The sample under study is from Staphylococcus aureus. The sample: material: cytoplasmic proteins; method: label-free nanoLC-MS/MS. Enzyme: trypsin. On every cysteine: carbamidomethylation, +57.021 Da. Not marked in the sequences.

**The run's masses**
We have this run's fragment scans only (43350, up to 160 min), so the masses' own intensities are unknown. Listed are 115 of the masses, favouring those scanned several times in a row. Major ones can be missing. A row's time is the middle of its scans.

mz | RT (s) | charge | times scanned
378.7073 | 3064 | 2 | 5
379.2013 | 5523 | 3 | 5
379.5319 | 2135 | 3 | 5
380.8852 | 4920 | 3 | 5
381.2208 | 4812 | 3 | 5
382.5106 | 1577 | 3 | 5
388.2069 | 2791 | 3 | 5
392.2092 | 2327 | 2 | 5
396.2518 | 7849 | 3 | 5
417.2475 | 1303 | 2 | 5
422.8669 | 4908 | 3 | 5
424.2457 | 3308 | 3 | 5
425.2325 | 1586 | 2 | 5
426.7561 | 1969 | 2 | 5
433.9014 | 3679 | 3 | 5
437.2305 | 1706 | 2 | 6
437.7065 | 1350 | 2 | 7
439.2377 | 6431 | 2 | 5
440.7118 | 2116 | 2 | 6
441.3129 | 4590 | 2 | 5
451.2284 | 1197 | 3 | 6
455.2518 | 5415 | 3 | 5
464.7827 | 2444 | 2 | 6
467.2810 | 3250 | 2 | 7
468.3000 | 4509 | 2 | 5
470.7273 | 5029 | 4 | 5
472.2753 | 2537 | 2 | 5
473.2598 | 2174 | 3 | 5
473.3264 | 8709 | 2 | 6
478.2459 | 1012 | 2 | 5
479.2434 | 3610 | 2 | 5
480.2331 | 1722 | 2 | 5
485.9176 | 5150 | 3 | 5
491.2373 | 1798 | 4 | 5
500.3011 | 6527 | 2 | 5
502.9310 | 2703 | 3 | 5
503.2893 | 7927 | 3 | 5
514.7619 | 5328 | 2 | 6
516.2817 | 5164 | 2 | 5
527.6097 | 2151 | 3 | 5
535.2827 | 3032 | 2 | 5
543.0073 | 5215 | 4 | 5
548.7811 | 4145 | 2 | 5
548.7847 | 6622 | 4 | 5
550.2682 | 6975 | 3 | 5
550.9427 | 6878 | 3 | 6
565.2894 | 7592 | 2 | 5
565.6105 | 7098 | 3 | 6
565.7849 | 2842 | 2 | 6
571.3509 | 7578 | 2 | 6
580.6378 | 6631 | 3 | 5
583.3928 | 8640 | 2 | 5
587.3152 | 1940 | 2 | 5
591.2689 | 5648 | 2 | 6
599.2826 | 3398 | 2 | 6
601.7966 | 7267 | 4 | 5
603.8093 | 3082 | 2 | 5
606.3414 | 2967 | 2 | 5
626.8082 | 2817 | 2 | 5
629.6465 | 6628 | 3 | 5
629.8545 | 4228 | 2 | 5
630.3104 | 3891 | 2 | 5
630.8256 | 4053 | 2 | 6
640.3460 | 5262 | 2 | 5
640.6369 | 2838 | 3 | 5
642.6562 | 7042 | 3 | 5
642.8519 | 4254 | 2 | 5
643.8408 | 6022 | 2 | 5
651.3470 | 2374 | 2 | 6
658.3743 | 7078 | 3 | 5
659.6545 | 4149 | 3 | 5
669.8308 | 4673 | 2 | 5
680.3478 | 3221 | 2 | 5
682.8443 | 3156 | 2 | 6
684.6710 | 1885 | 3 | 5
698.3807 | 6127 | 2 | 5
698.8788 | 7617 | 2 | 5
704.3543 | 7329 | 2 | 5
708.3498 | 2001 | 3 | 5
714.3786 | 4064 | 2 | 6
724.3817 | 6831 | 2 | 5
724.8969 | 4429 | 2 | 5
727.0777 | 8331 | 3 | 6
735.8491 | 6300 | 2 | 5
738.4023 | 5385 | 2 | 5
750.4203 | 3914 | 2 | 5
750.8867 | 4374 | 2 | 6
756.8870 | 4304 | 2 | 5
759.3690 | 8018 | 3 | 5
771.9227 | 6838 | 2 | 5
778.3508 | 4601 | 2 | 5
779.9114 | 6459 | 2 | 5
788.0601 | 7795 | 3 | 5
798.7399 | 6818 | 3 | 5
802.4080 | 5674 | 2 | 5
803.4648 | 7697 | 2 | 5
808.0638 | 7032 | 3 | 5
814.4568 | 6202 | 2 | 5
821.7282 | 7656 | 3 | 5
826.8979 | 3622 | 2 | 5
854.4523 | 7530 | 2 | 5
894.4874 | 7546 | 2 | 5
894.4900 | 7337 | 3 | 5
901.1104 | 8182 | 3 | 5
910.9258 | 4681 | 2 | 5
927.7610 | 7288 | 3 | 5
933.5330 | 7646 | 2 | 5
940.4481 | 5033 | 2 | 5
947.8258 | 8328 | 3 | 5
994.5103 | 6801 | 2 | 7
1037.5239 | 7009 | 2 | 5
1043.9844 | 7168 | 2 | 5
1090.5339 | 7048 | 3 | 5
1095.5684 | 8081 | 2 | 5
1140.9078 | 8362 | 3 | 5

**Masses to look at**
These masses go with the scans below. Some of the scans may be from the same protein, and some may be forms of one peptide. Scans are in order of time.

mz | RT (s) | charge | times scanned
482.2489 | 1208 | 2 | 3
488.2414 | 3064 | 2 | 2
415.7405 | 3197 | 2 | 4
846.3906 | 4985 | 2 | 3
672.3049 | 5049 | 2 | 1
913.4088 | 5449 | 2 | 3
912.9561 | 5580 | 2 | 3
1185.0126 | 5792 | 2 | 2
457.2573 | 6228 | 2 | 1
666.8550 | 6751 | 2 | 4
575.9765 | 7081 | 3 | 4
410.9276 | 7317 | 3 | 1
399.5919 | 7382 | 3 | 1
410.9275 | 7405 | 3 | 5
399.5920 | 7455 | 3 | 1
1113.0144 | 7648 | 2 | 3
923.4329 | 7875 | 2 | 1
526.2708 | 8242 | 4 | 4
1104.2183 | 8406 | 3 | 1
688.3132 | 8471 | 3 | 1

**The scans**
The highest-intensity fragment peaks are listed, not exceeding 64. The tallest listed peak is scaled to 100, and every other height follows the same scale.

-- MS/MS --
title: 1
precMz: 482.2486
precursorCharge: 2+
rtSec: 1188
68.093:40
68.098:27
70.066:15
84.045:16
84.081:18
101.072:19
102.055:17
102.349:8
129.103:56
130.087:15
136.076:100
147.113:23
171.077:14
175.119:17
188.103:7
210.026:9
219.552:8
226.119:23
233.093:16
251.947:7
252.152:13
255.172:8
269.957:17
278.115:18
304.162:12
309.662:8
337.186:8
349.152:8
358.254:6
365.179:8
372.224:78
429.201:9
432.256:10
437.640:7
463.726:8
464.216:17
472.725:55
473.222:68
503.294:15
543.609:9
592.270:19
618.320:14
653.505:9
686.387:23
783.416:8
Proposed peptide: YNAKDPQK
Estimated confidence: 95%
Peak annotations: 70.066 P immonium; 84.045 Q-NH3 immonium; 84.081 K-NH3 immonium; 101.072 Q immonium; 129.103 y1-H2O; 130.087 y1-NH3; 136.076 Y immonium; 147.113 y1; 278.115 b2; 349.152 b3; 372.224 y3; 592.270 b5; 686.387 y6

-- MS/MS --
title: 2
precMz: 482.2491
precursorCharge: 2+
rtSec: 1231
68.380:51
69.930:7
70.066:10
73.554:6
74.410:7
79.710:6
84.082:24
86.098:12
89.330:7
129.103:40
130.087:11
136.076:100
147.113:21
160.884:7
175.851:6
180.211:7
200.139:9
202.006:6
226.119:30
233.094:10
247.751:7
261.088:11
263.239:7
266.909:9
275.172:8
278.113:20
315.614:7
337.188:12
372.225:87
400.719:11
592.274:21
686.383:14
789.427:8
The same precursor as scan 1. Shared peaks include scan 1's b2, b5, y1, y3 and y6.
Proposed peptide: YNAKDPQK
Estimated confidence: 99%
Peak annotations: 70.066 P immonium; 84.082 K-NH3 immonium; 129.103 y1-H2O; 130.087 y1-NH3; 136.076 Y immonium; 147.113 y1; 200.139 internal AK; 226.119 internal PQ; 261.088 b2-NH3; 275.172 y2; 278.113 b2; 372.225 y3; 400.719 y7^2; 592.274 b5; 686.383 y6

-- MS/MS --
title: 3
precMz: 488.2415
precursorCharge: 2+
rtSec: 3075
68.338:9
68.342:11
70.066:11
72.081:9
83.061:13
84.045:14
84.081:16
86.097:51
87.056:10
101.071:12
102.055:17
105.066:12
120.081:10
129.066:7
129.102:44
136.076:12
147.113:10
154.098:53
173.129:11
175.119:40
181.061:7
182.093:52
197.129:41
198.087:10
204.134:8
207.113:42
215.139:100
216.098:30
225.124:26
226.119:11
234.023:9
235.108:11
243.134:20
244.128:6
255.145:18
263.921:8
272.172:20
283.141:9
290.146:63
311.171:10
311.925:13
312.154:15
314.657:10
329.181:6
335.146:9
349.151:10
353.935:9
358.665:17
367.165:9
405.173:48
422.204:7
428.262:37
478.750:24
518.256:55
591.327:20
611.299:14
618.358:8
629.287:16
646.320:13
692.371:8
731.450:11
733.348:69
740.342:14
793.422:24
Proposed peptide: ELSQLDDR
Estimated confidence: 99%
Peak annotations: 84.045 E-H2O immonium; 86.097 L/I immonium; 101.071 Q immonium; 102.055 a1; 175.119 y1; 198.087 internal SQ-H2O; 215.139 a2; 216.098 internal SQ; 225.124 b2-H2O; 243.134 b2; 290.146 y2; 311.171 internal LSQ-H2O; 312.154 b3-H2O; 314.657 y5-H2O^2; 329.181 internal LSQ; 358.665 y6-NH3^2; 405.173 y3; 518.256 y4; 629.287 y5-NH3; 646.320 y5; 733.348 y6

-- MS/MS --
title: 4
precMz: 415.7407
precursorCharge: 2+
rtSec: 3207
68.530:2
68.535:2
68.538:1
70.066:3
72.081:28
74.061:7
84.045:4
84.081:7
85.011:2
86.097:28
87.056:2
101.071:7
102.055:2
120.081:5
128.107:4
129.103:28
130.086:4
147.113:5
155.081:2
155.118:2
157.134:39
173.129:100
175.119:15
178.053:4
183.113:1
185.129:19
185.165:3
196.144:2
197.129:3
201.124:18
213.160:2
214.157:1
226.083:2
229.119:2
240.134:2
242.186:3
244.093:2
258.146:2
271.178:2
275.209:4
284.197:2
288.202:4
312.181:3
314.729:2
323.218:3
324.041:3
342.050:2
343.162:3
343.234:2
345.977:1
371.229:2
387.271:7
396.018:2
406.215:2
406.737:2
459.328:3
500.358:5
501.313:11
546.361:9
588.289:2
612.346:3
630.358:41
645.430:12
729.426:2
Proposed peptide: TVENVLR
Estimated confidence: 99%
Peak annotations: 72.081 V immonium; 74.061 a1; 84.045 E-H2O immonium; 86.097 L/I immonium; 87.056 N immonium; 102.055 E immonium; 173.129 a2; 175.119 y1; 183.113 b2-H2O; 185.165 internal VL-CO; 201.124 b2; 213.160 internal VL; 226.083 internal EN-H2O; 229.119 internal VE; 244.093 internal EN; 271.178 y2-NH3; 288.202 y2; 343.162 internal VEN; 387.271 y3; 406.737 parent-H2O^2; 501.313 y4; 612.346 y5-H2O; 630.358 y5; 729.426 y6
Likely co-fragmented peptide: ALVSALKK (2+, m/z 415.28): 147.113 y1; 185.129 b2; 275.209 y2; 284.197 b3; 371.229 b4; 459.328 y4; 546.361 y5; 645.430 y6

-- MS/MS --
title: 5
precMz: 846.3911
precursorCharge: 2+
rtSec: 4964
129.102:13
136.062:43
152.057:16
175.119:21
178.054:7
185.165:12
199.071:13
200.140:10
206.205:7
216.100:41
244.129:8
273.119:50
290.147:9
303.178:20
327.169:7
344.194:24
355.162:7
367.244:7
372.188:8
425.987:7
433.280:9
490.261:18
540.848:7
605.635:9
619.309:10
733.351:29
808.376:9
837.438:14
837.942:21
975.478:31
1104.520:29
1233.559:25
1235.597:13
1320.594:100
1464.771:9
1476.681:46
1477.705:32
Proposed peptide: SQGVSEEELNESIDR
Estimated confidence: 99%
Peak annotations: 175.119 y1; 199.071 b2-NH3; 216.100 b2; 244.129 internal GVS; 273.119 b3; 290.147 y2; 344.194 a4; 355.162 b4-NH3; 372.188 b4; 490.261 y4; 619.309 y5; 733.351 y6; 975.478 y8; 1104.520 y9; 1233.559 y10; 1320.594 y11; 1476.681 y13

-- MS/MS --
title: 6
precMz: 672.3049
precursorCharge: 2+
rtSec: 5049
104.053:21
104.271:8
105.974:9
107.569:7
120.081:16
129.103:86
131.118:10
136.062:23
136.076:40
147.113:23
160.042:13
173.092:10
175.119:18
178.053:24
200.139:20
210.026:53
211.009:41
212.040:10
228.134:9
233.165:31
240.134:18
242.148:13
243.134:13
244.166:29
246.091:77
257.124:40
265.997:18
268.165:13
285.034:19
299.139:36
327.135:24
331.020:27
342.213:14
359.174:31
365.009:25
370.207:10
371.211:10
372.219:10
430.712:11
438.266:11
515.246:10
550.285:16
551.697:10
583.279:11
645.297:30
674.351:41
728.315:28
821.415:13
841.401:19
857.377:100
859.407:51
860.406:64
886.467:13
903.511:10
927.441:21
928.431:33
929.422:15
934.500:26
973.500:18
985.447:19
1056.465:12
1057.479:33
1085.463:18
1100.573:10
Proposed peptide: MNIQPDYGSYR
Estimated confidence: 98%
Peak annotations: 104.053 M immonium; 136.076 Y immonium; 175.119 y1; 246.091 b2; 359.174 b3; 645.297 y5; 857.377 y7; 985.447 y8

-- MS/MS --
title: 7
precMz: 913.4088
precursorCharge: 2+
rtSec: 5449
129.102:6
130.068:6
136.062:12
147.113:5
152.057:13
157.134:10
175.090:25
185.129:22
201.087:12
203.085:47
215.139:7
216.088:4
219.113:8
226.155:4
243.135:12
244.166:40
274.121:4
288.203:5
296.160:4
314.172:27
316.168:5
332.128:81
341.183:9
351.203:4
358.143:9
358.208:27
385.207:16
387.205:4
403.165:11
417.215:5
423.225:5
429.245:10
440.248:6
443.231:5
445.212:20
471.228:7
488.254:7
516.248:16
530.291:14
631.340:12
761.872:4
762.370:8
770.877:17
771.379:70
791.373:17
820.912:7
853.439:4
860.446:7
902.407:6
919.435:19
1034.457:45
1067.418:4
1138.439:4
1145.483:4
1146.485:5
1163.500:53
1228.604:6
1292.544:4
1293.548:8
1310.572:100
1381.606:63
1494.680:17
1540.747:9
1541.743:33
Proposed peptide: MAELAFEDQCTTANPK
Estimated confidence: 99%
Peak annotations: 129.102 y1-H2O; 147.113 y1; 157.134 internal LA-CO; 175.090 a2; 185.129 internal LA; 201.087 internal AE; 203.085 b2; 215.139 internal EL-CO; 219.113 internal AF; 226.155 y2-H2O; 243.135 internal EL; 244.166 y2; 296.160 internal AEL-H2O; 314.172 internal AEL; 332.128 b3; 341.183 y3-NH3; 358.208 y3; 385.207 internal AELA; 417.215 a4; 429.245 y4; 445.212 b4; 488.254 a5; 516.248 b5; 530.291 y5; 631.340 y6; 791.373 y7; 902.407 y8-NH3; 919.435 y8; 1034.457 y9; 1145.483 y10-H2O; 1146.485 y10-H2O iso1; 1163.500 y10; 1293.548 y11-NH3; 1310.572 y11; 1381.606 y12; 1494.680 y13

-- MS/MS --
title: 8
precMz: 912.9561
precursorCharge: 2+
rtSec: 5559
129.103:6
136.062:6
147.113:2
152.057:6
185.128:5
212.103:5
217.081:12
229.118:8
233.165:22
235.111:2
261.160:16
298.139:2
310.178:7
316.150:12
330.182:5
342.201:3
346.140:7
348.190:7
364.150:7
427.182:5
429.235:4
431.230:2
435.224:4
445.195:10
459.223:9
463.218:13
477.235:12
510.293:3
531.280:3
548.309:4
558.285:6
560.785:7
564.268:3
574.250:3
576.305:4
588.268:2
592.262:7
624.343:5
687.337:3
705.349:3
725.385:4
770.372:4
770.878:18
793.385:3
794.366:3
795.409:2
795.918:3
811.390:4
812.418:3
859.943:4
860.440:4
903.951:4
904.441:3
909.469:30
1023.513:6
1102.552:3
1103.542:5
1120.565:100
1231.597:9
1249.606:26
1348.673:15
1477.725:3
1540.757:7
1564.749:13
Proposed peptide: IFSEVEPNPSTNTVYK
Estimated confidence: 99%
Peak annotations: 129.103 y1-H2O; 147.113 y1; 212.103 internal PN; 217.081 internal SE; 229.118 internal EV; 233.165 a2; 235.111 internal FS; 261.160 b2; 298.139 internal SEV-H2O; 310.178 y2; 316.150 internal SEV; 330.182 b3-H2O; 346.140 internal FSE-H2O; 348.190 b3; 364.150 internal FSE; 445.195 internal SEVE; 459.223 b4-H2O; 463.218 internal FSEV; 477.235 b4; 510.293 y4; 548.309 a5; 558.285 b5-H2O; 560.785 y10^2; 576.305 b5; 624.343 y5; 687.337 b6-H2O; 705.349 b6; 725.385 y6; 812.418 y7; 903.951 parent-H2O^2; 904.441 parent-NH3^2; 909.469 y8; 1023.513 y9; 1102.552 y10-H2O; 1103.542 y10-NH3; 1120.565 y10; 1231.597 y11-H2O; 1249.606 y11; 1348.673 y12; 1477.725 y13; 1564.749 y14

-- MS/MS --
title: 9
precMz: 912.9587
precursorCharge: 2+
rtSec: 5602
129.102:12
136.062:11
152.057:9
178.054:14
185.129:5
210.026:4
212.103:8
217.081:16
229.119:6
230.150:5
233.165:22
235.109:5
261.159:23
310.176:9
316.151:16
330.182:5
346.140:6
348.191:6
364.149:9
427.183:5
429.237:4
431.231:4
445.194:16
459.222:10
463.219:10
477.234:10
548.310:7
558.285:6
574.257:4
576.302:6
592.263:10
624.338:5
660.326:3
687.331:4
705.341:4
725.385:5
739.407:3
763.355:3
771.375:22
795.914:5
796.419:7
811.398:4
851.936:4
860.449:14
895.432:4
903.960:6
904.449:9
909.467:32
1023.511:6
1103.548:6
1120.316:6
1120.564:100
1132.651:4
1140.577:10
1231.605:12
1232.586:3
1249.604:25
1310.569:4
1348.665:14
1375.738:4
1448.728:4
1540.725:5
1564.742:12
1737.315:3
Same precursor as scan 8. Shared peaks include scan 8's y5, y6, y8, y9, y10, y11, y12 and y14.
Proposed peptide: IFSEVEPNPSTNTVYK
Estimated confidence: 99%
Peak annotations: 129.102 y1-H2O; 212.103 internal PN; 217.081 internal SE; 229.119 internal EV; 233.165 a2; 235.109 internal FS; 261.159 b2; 310.176 y2; 316.151 internal SEV; 330.182 b3-H2O; 346.140 internal FSE-H2O; 348.191 b3; 364.149 internal FSE; 445.194 internal SEVE; 459.222 b4-H2O; 463.219 internal FSEV; 477.234 b4; 548.310 a5; 576.302 b5; 624.338 y5; 687.331 b6-H2O; 705.341 b6; 725.385 y6; 904.449 parent-NH3^2; 909.467 y8; 1023.511 y9; 1120.564 y10; 1231.605 y11-H2O; 1232.586 y11-NH3; 1249.604 y11; 1348.665 y12; 1564.742 y14

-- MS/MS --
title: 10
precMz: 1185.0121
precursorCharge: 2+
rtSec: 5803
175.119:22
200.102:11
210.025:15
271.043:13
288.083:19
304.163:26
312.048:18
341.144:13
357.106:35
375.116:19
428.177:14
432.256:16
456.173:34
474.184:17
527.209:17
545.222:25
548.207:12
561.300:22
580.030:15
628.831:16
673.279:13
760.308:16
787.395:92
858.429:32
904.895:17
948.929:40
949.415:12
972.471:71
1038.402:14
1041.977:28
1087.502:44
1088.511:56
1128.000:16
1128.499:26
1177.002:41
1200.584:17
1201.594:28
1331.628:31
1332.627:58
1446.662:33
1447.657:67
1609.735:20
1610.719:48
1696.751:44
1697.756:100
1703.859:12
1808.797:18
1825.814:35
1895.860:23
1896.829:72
Proposed peptide: no confident match

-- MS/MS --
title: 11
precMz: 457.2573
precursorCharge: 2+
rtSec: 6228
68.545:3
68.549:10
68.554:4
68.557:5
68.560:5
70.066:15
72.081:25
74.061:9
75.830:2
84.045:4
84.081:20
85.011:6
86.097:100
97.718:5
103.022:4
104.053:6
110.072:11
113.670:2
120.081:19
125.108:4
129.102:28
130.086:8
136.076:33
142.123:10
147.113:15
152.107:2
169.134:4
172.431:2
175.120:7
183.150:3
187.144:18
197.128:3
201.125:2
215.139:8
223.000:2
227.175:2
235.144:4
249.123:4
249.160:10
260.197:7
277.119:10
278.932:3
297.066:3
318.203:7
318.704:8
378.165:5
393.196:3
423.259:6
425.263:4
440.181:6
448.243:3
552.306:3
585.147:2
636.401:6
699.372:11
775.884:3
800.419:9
Proposed peptide: LTFEYLK
Estimated confidence: 99%
Peak annotations: 74.061 T immonium; 84.045 E-H2O immonium; 84.081 K-NH3 immonium; 86.097 L/I immonium; 120.081 F immonium; 129.102 y1-H2O; 130.086 y1-NH3; 136.076 Y immonium; 147.113 y1; 187.144 a2; 197.128 b2-H2O; 215.139 b2; 249.123 internal TF; 260.197 y2; 277.119 internal FE; 378.165 internal TFE; 423.259 y3; 440.181 internal FEY; 552.306 y4; 699.372 y5; 800.419 y6

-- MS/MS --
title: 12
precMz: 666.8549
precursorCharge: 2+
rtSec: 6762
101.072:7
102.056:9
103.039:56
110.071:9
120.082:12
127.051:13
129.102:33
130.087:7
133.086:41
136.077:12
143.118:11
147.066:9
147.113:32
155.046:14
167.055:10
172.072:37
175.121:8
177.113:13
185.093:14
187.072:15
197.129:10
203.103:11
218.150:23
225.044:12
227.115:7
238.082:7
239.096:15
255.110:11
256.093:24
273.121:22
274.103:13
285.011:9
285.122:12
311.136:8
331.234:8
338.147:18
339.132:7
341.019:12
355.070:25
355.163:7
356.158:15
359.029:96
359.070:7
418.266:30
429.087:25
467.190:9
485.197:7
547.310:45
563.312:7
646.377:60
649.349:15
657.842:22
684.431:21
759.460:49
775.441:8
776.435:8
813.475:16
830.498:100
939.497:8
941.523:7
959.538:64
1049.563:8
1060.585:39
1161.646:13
Proposed peptide: GNTTEALVESLAK
Estimated confidence: 99%
Peak annotations: 102.056 E immonium; 129.102 y1-H2O; 130.087 y1-NH3; 147.113 y1; 155.046 b2-NH3; 172.072 b2; 185.093 internal TT-H2O; 203.103 internal TT; 218.150 y2; 255.110 b3-H2O; 256.093 b3-NH3; 273.121 b3; 331.234 y3; 356.158 b4-H2O; 418.266 y4; 485.197 b5-H2O; 547.310 y5; 646.377 y6; 759.460 y7; 813.475 y8-NH3; 830.498 y8; 941.523 y9-H2O; 959.538 y9; 1060.585 y10; 1161.646 y11

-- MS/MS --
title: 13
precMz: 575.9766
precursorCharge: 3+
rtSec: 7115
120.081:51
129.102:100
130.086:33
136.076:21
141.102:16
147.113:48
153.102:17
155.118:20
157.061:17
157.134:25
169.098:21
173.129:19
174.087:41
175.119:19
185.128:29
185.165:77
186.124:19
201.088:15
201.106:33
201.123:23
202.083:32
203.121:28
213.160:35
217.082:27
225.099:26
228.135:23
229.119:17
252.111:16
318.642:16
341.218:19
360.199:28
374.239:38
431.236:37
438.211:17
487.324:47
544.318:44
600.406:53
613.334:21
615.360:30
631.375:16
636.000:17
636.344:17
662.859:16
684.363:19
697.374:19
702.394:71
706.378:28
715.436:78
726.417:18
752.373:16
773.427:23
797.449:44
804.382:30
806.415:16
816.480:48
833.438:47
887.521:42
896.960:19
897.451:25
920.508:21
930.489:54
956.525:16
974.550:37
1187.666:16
Proposed peptide: NSISHNVSATDLLNIK
Estimated confidence: 99%
Peak annotations: 129.102 y1-H2O; 130.086 y1-NH3; 147.113 y1; 174.087 a2; 202.083 b2; 318.642 b6-NH3^2; 341.218 internal LLN; 374.239 y3; 438.211 internal SHNV; 487.324 y4; 600.406 y5; 662.859 y12^2; 697.374 y13-H2O^2; 706.378 y13^2; 715.436 y6; 752.373 b7; 816.480 y7; 887.521 y8; 974.550 y9; 1187.666 y11

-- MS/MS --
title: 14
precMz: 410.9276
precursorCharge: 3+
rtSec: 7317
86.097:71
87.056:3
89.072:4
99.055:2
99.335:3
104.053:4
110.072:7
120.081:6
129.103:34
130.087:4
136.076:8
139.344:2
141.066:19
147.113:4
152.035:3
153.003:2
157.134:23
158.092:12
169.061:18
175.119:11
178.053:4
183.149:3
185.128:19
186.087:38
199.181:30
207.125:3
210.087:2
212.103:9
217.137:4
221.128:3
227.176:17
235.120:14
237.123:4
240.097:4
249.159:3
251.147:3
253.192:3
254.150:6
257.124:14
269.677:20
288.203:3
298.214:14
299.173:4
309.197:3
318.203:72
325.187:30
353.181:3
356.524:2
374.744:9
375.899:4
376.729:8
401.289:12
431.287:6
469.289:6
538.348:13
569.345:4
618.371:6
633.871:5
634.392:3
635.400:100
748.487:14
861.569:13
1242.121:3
Proposed peptide: ANAILLPHIIR
Estimated confidence: 99%
Peak annotations: 86.097 L/I immonium; 87.056 N immonium; 110.072 H immonium; 157.134 internal AI-CO; 158.092 a2; 169.061 b2-NH3; 175.119 y1; 185.128 internal AI; 186.087 b2; 199.181 internal IL-CO; 207.125 internal PH-CO; 227.176 internal IL; 235.120 internal PH; 240.097 b3-NH3; 257.124 b3; 269.677 y4^2; 288.203 y2; 298.214 internal AIL; 299.173 internal NAI; 318.203 y5^2; 353.181 b4-NH3; 374.744 y6^2; 401.289 y3; 431.287 y7^2; 538.348 y4; 618.371 y5-NH3; 635.400 y5; 748.487 y6; 861.569 y7

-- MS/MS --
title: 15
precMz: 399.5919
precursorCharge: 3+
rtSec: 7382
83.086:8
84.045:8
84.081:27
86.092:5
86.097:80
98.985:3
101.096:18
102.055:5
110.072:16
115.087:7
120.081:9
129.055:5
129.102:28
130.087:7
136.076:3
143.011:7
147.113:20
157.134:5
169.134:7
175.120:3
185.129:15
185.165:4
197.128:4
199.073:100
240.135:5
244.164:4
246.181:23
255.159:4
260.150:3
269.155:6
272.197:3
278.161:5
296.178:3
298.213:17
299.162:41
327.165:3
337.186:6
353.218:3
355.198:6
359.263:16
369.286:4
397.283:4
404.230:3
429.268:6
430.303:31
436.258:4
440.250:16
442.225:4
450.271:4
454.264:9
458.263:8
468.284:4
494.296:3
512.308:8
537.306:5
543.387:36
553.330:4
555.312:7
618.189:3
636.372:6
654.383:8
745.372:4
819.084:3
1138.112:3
Proposed peptide: EKLSPVLALVK
Estimated confidence: 99%
Peak annotations: 84.045 E-H2O immonium; 84.081 K-NH3 immonium; 86.097 L/I immonium; 102.055 a1; 129.102 y1-H2O; 130.087 y1-NH3; 147.113 y1; 240.135 b2-H2O; 246.181 y2; 269.155 b5-H2O^2; 272.197 y5^2; 278.161 b5^2; 298.213 internal LAL; 353.218 b3-H2O; 359.263 y3; 397.283 internal VLAL; 430.303 y4; 440.250 b4-H2O; 458.263 b4; 537.306 b5-H2O; 543.387 y5; 555.312 b5; 636.372 b6-H2O; 654.383 b6

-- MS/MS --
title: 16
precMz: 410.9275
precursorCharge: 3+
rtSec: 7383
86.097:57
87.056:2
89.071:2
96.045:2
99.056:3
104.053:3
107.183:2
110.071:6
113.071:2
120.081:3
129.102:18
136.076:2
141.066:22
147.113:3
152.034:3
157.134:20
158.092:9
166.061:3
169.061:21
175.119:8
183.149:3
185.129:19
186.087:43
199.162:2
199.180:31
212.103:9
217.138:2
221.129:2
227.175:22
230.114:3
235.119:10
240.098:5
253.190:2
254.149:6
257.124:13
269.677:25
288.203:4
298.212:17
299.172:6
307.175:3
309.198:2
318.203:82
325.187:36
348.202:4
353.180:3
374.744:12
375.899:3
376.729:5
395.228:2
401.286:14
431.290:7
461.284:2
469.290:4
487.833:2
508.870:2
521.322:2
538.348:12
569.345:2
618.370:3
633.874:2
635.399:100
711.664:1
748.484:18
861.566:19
Same precursor as scan 14. Shared peaks include scan 14's y4, y4^2, y5, y5^2, y6, y6^2, y7 and y7^2.
Proposed peptide: ANAILLPHIIR
Estimated confidence: 99%
Peak annotations: 86.097 L/I immonium; 87.056 N immonium; 110.071 H immonium; 157.134 internal AI-CO; 158.092 a2; 169.061 b2-NH3; 175.119 y1; 185.129 internal AI; 186.087 b2; 199.180 internal IL-CO; 227.175 internal IL; 235.119 internal PH; 240.098 b3-NH3; 257.124 b3; 269.677 y4^2; 288.203 y2; 298.212 internal AIL; 299.172 internal NAI; 318.203 y5^2; 348.202 internal LPH; 353.180 b4-NH3; 374.744 y6^2; 401.286 y3; 431.290 y7^2; 461.284 internal LLPH; 487.833 y8^2; 521.322 y4-NH3; 538.348 y4; 618.370 y5-NH3; 635.399 y5; 748.484 y6; 861.566 y7

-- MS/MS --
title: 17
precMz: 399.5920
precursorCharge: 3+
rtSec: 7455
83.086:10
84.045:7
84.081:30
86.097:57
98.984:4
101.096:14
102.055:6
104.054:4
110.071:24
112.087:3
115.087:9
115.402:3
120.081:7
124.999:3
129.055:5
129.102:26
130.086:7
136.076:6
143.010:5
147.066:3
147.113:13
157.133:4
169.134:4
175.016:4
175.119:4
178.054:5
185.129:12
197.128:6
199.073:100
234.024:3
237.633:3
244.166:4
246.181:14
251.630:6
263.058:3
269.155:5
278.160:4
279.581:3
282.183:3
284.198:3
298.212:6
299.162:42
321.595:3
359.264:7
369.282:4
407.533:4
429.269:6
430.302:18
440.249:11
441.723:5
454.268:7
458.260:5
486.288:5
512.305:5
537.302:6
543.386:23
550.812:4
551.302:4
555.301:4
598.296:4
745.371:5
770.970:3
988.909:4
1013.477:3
Same precursor as scan 15. The peaks in common include scan 15's b4, b5^2, y1, y2, y3, y4 and y5.
Proposed peptide: EKLSPVLALVK
Estimated confidence: 99%
Peak annotations: 84.045 E-H2O immonium; 84.081 K-NH3 immonium; 86.097 L/I immonium; 102.055 a1; 129.102 y1-H2O; 130.086 y1-NH3; 147.113 y1; 246.181 y2; 269.155 b5-H2O^2; 278.160 b5^2; 284.198 internal VLA; 298.212 internal LAL; 359.264 y3; 430.302 y4; 440.249 b4-H2O; 458.260 b4; 537.302 b5-H2O; 543.386 y5

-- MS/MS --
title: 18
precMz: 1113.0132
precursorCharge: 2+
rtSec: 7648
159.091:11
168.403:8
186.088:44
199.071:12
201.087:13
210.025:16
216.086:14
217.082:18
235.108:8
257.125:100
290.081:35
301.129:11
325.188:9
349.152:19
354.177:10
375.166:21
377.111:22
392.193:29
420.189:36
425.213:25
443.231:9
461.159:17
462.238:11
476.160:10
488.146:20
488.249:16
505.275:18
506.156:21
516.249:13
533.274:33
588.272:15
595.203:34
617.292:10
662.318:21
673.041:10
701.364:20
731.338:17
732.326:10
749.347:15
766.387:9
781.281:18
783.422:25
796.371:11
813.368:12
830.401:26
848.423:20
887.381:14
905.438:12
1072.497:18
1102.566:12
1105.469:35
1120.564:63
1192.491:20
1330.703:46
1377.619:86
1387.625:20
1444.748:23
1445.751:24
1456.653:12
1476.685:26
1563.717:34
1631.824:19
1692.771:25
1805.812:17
Proposed peptide: ANAYLESVGKSPINWCESEA
Estimated confidence: 99%
Peak annotations: 159.091 W immonium; 186.088 b2; 199.071 internal ES-H2O; 201.087 y2-H2O; 217.082 internal ES; 235.108 internal AY; 257.125 b3; 290.081 internal CE; 301.129 internal NW; 325.188 internal PIN; 349.152 internal NAY; 377.111 internal CES; 392.193 a4; 420.189 b4; 461.159 internal NWC; 462.238 internal NAYL; 476.160 internal WCE; 505.275 a5; 506.156 internal CESE; 516.249 b5-NH3; 533.274 b5; 595.203 y5; 662.318 b6; 731.338 b7-H2O; 732.326 b7-NH3; 749.347 b7; 781.281 y6; 830.401 b8-H2O; 848.423 b8; 905.438 b9; 1102.566 b11-H2O; 1105.469 y9; 1120.564 b11; 1192.491 y10; 1330.703 b13; 1377.619 y12; 1444.748 b14; 1445.751 b14 iso1; 1476.685 y13; 1563.717 y14; 1692.771 y15

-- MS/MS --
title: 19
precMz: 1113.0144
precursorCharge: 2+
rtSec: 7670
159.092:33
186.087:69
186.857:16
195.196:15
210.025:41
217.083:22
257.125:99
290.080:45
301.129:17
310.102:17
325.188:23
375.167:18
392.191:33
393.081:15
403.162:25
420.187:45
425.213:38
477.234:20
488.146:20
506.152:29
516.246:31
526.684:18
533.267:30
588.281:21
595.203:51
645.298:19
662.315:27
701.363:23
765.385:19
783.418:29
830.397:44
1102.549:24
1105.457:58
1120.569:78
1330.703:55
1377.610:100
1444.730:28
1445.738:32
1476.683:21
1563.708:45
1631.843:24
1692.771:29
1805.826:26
The same precursor as scan 18 and at about the same time. Recurring here: scan 18's b13, b14, y5, y9, y12, y13, y14 and y15.
Proposed peptide: ANAYLESVGKSPINWCESEA
Estimated confidence: 99%
Peak annotations: 159.092 W immonium; 186.087 b2; 217.083 internal ES; 257.125 b3; 290.080 internal CE; 301.129 internal NW; 325.188 internal PIN; 392.191 a4; 403.162 b4-NH3; 420.187 b4; 477.234 internal AYLE; 506.152 internal CESE; 516.246 b5-NH3; 533.267 b5; 595.203 y5; 645.298 b6-NH3; 662.315 b6; 830.397 b8-H2O; 1102.549 b11-H2O; 1105.457 y9; 1120.569 b11; 1330.703 b13; 1377.610 y12; 1444.730 b14; 1445.738 b14 iso1; 1476.683 y13; 1563.708 y14; 1692.771 y15; 1805.826 y16

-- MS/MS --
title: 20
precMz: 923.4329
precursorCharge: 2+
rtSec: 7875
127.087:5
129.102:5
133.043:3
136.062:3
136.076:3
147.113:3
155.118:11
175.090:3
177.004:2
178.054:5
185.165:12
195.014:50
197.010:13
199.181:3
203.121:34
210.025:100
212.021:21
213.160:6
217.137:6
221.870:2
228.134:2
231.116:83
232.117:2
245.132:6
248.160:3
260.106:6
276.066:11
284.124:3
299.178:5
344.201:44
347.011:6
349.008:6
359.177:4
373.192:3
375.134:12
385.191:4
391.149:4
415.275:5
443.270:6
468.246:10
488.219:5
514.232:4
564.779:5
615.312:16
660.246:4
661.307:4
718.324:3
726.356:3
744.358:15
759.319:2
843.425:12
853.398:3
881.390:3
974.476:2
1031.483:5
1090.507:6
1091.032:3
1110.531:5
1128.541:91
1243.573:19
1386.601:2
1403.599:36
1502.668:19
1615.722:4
Proposed peptide: VMIVCDPGMVEFGYTK
Estimated confidence: 99%
Peak annotations: 129.102 y1-H2O; 133.043 C(cam) immonium; 136.076 Y immonium; 147.113 y1; 185.165 internal IV-CO; 203.121 a2; 213.160 internal IV; 217.137 internal MI-CO; 231.116 b2; 232.117 b2 iso1; 245.132 internal MI; 248.160 y2; 260.106 internal VC; 276.066 internal CD; 344.201 b3; 373.192 internal IVC; 375.134 internal VCD; 385.191 internal PGMV; 415.275 a4; 443.270 b4; 468.246 y4; 488.219 internal IVCD; 514.232 internal PGMVE; 564.779 y10^2; 615.312 y5; 661.307 internal PGMVEF; 718.324 b6; 744.358 y6; 843.425 y7; 1031.483 y9; 1110.531 y10-H2O; 1128.541 y10; 1243.573 y11; 1403.599 y12; 1502.668 y13

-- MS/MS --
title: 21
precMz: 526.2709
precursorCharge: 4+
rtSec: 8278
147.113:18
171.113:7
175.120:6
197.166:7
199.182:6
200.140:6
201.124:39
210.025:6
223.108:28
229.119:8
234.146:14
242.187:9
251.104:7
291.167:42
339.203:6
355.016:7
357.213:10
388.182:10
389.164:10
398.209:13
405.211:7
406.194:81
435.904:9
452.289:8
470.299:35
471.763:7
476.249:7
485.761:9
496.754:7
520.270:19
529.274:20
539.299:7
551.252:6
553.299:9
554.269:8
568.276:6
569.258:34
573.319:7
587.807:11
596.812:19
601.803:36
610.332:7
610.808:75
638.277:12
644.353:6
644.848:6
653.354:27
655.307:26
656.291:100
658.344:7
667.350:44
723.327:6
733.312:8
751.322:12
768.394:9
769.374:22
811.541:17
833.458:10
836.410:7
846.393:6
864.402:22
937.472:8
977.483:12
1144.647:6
Proposed peptide: not identified

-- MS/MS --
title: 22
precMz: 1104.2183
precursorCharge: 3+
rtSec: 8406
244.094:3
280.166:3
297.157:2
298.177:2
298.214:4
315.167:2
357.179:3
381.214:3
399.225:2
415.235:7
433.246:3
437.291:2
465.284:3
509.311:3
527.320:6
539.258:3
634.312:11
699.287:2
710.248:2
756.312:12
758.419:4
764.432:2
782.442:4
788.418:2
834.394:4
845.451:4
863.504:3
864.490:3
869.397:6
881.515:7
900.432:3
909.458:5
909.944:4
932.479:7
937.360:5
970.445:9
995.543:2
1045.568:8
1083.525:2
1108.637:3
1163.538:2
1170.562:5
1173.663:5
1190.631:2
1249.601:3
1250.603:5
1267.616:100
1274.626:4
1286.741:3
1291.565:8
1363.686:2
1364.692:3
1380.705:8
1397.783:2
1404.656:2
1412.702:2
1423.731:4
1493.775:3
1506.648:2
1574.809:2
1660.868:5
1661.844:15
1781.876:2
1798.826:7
Proposed peptide: VLVNTPSAVGGIGDMYNELIPSLTLGCGSYGR
Estimated confidence: 99%
Peak annotations: 244.094 internal NE; 280.166 internal IPS-H2O; 297.157 internal VNT-H2O; 298.177 internal IPS; 315.167 internal VNT; 357.179 internal NEL; 399.225 internal PSLT; 509.311 b5-H2O; 527.320 b5; 539.258 y5; 634.312 y12^2; 699.287 y6; 756.312 y7; 764.432 b8-H2O; 782.442 b8; 863.504 b9-H2O; 864.490 b9-NH3; 869.397 y8; 881.515 b9; 970.445 y9; 995.543 b11; 1083.525 y10; 1108.637 b12; 1170.562 y11; 1249.601 y12-H2O; 1250.603 y12-NH3; 1267.616 y12; 1363.686 y13-NH3; 1364.692 y13-NH3 iso1; 1380.705 y13; 1493.775 y14; 1574.809 b16

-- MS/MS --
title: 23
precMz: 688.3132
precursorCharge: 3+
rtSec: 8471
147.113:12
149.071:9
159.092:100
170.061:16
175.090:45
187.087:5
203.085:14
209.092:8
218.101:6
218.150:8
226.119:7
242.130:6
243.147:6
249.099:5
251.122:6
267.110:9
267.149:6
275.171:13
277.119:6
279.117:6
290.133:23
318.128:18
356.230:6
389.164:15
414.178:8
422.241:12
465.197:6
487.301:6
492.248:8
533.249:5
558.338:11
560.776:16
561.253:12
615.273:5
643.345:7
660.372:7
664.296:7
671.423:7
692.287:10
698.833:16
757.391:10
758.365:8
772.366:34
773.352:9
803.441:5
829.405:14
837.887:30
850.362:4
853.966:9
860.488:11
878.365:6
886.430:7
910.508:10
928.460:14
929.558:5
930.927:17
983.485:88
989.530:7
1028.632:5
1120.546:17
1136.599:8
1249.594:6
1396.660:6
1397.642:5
Proposed peptide: AMWMFFEHPETSFFGAK
Estimated confidence: 99%
Peak annotations: 147.113 y1; 159.092 W immonium; 175.090 a2; 203.085 b2; 218.150 y2; 249.099 internal EH-H2O; 251.122 internal MF-CO; 267.110 internal EH; 275.171 y3; 277.119 internal FE; 279.117 internal MF; 290.133 internal MW-CO; 318.128 internal MW; 389.164 b3; 414.178 internal FEH; 422.241 y4; 465.197 internal WMF; 492.248 y9^2; 560.776 y10^2; 698.833 y12^2; 757.391 y7; 772.366 y13^2; 837.887 y14^2; 886.430 y8; 930.927 y15^2; 983.485 y9; 1120.546 y10; 1249.594 y11; 1396.660 y12

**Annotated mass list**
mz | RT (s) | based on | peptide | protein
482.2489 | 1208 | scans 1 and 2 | YNAKDPQK | Aldehyde-alcohol dehydrogenase (A0A6B5F4X1)
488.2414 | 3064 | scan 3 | ELSQLDDR | agrA
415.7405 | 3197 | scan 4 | TVENVLR | Aldehyde-alcohol dehydrogenase (A0A6B5F4X1)
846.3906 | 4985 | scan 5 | SQGVSEEELNESIDR | Aldehyde-alcohol dehydrogenase (A0A6B5F4X1)
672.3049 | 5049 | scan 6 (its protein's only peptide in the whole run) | MNIQPDYGSYR | ABC transporter, substrate-binding protein, family 5 (A0A0U1MW96) (rests on one peptide)
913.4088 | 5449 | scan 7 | MAELAFEDQCTTANPK | Aldehyde-alcohol dehydrogenase (A0A6B5F4X1)
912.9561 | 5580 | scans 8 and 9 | IFSEVEPNPSTNTVYK | Aldehyde-alcohol dehydrogenase (A0A6B5F4X1)
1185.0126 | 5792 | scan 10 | unknown | -
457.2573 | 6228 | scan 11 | LTFEYLK | Aldehyde-alcohol dehydrogenase (A0A6B5F4X1)
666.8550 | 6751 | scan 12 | GNTTEALVESLAK | Aldehyde-alcohol dehydrogenase (A0A6B5F4X1)
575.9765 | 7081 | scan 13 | NSISHNVSATDLLNIK | Aldehyde-alcohol dehydrogenase (A0A6B5F4X1)
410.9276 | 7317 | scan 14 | ANAILLPHIIR | Aldehyde-alcohol dehydrogenase (A0A6B5F4X1)
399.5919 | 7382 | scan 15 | EKLSPVLALVK | Aldehyde-alcohol dehydrogenase (A0A6B5F4X1)
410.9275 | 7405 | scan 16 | ANAILLPHIIR | Aldehyde-alcohol dehydrogenase (A0A6B5F4X1)
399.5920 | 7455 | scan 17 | EKLSPVLALVK | Aldehyde-alcohol dehydrogenase (A0A6B5F4X1)
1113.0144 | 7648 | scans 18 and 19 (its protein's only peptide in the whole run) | ANAYLESVGKSPINWCESEA | ung (rests on one peptide)
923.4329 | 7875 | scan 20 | VMIVCDPGMVEFGYTK | Aldehyde-alcohol dehydrogenase (A0A6B5F4X1)
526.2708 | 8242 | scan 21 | unknown | -
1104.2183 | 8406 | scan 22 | VLVNTPSAVGGIGDMYNELIPSLTLGCGSYGR | Aldehyde-alcohol dehydrogenase (A0A6B5F4X1)
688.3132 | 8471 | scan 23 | AMWMFFEHPETSFFGAK | Aldehyde-alcohol dehydrogenase (A0A6B5F4X1)

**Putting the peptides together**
- Scans 1, 2, 4, 5, 7, 8, 9, 11, 12, 13, 14, 15, 16, 17, 20, 22 and 23: 13 peptides of Aldehyde-alcohol dehydrogenase (CV021_03910, A0A6B5F4X1). These scans cover residues 349-359, 405-452, 489-511, 521-536, 563-579, 689-695, 746-764, 791-803 and 820-850 of its 869 residues.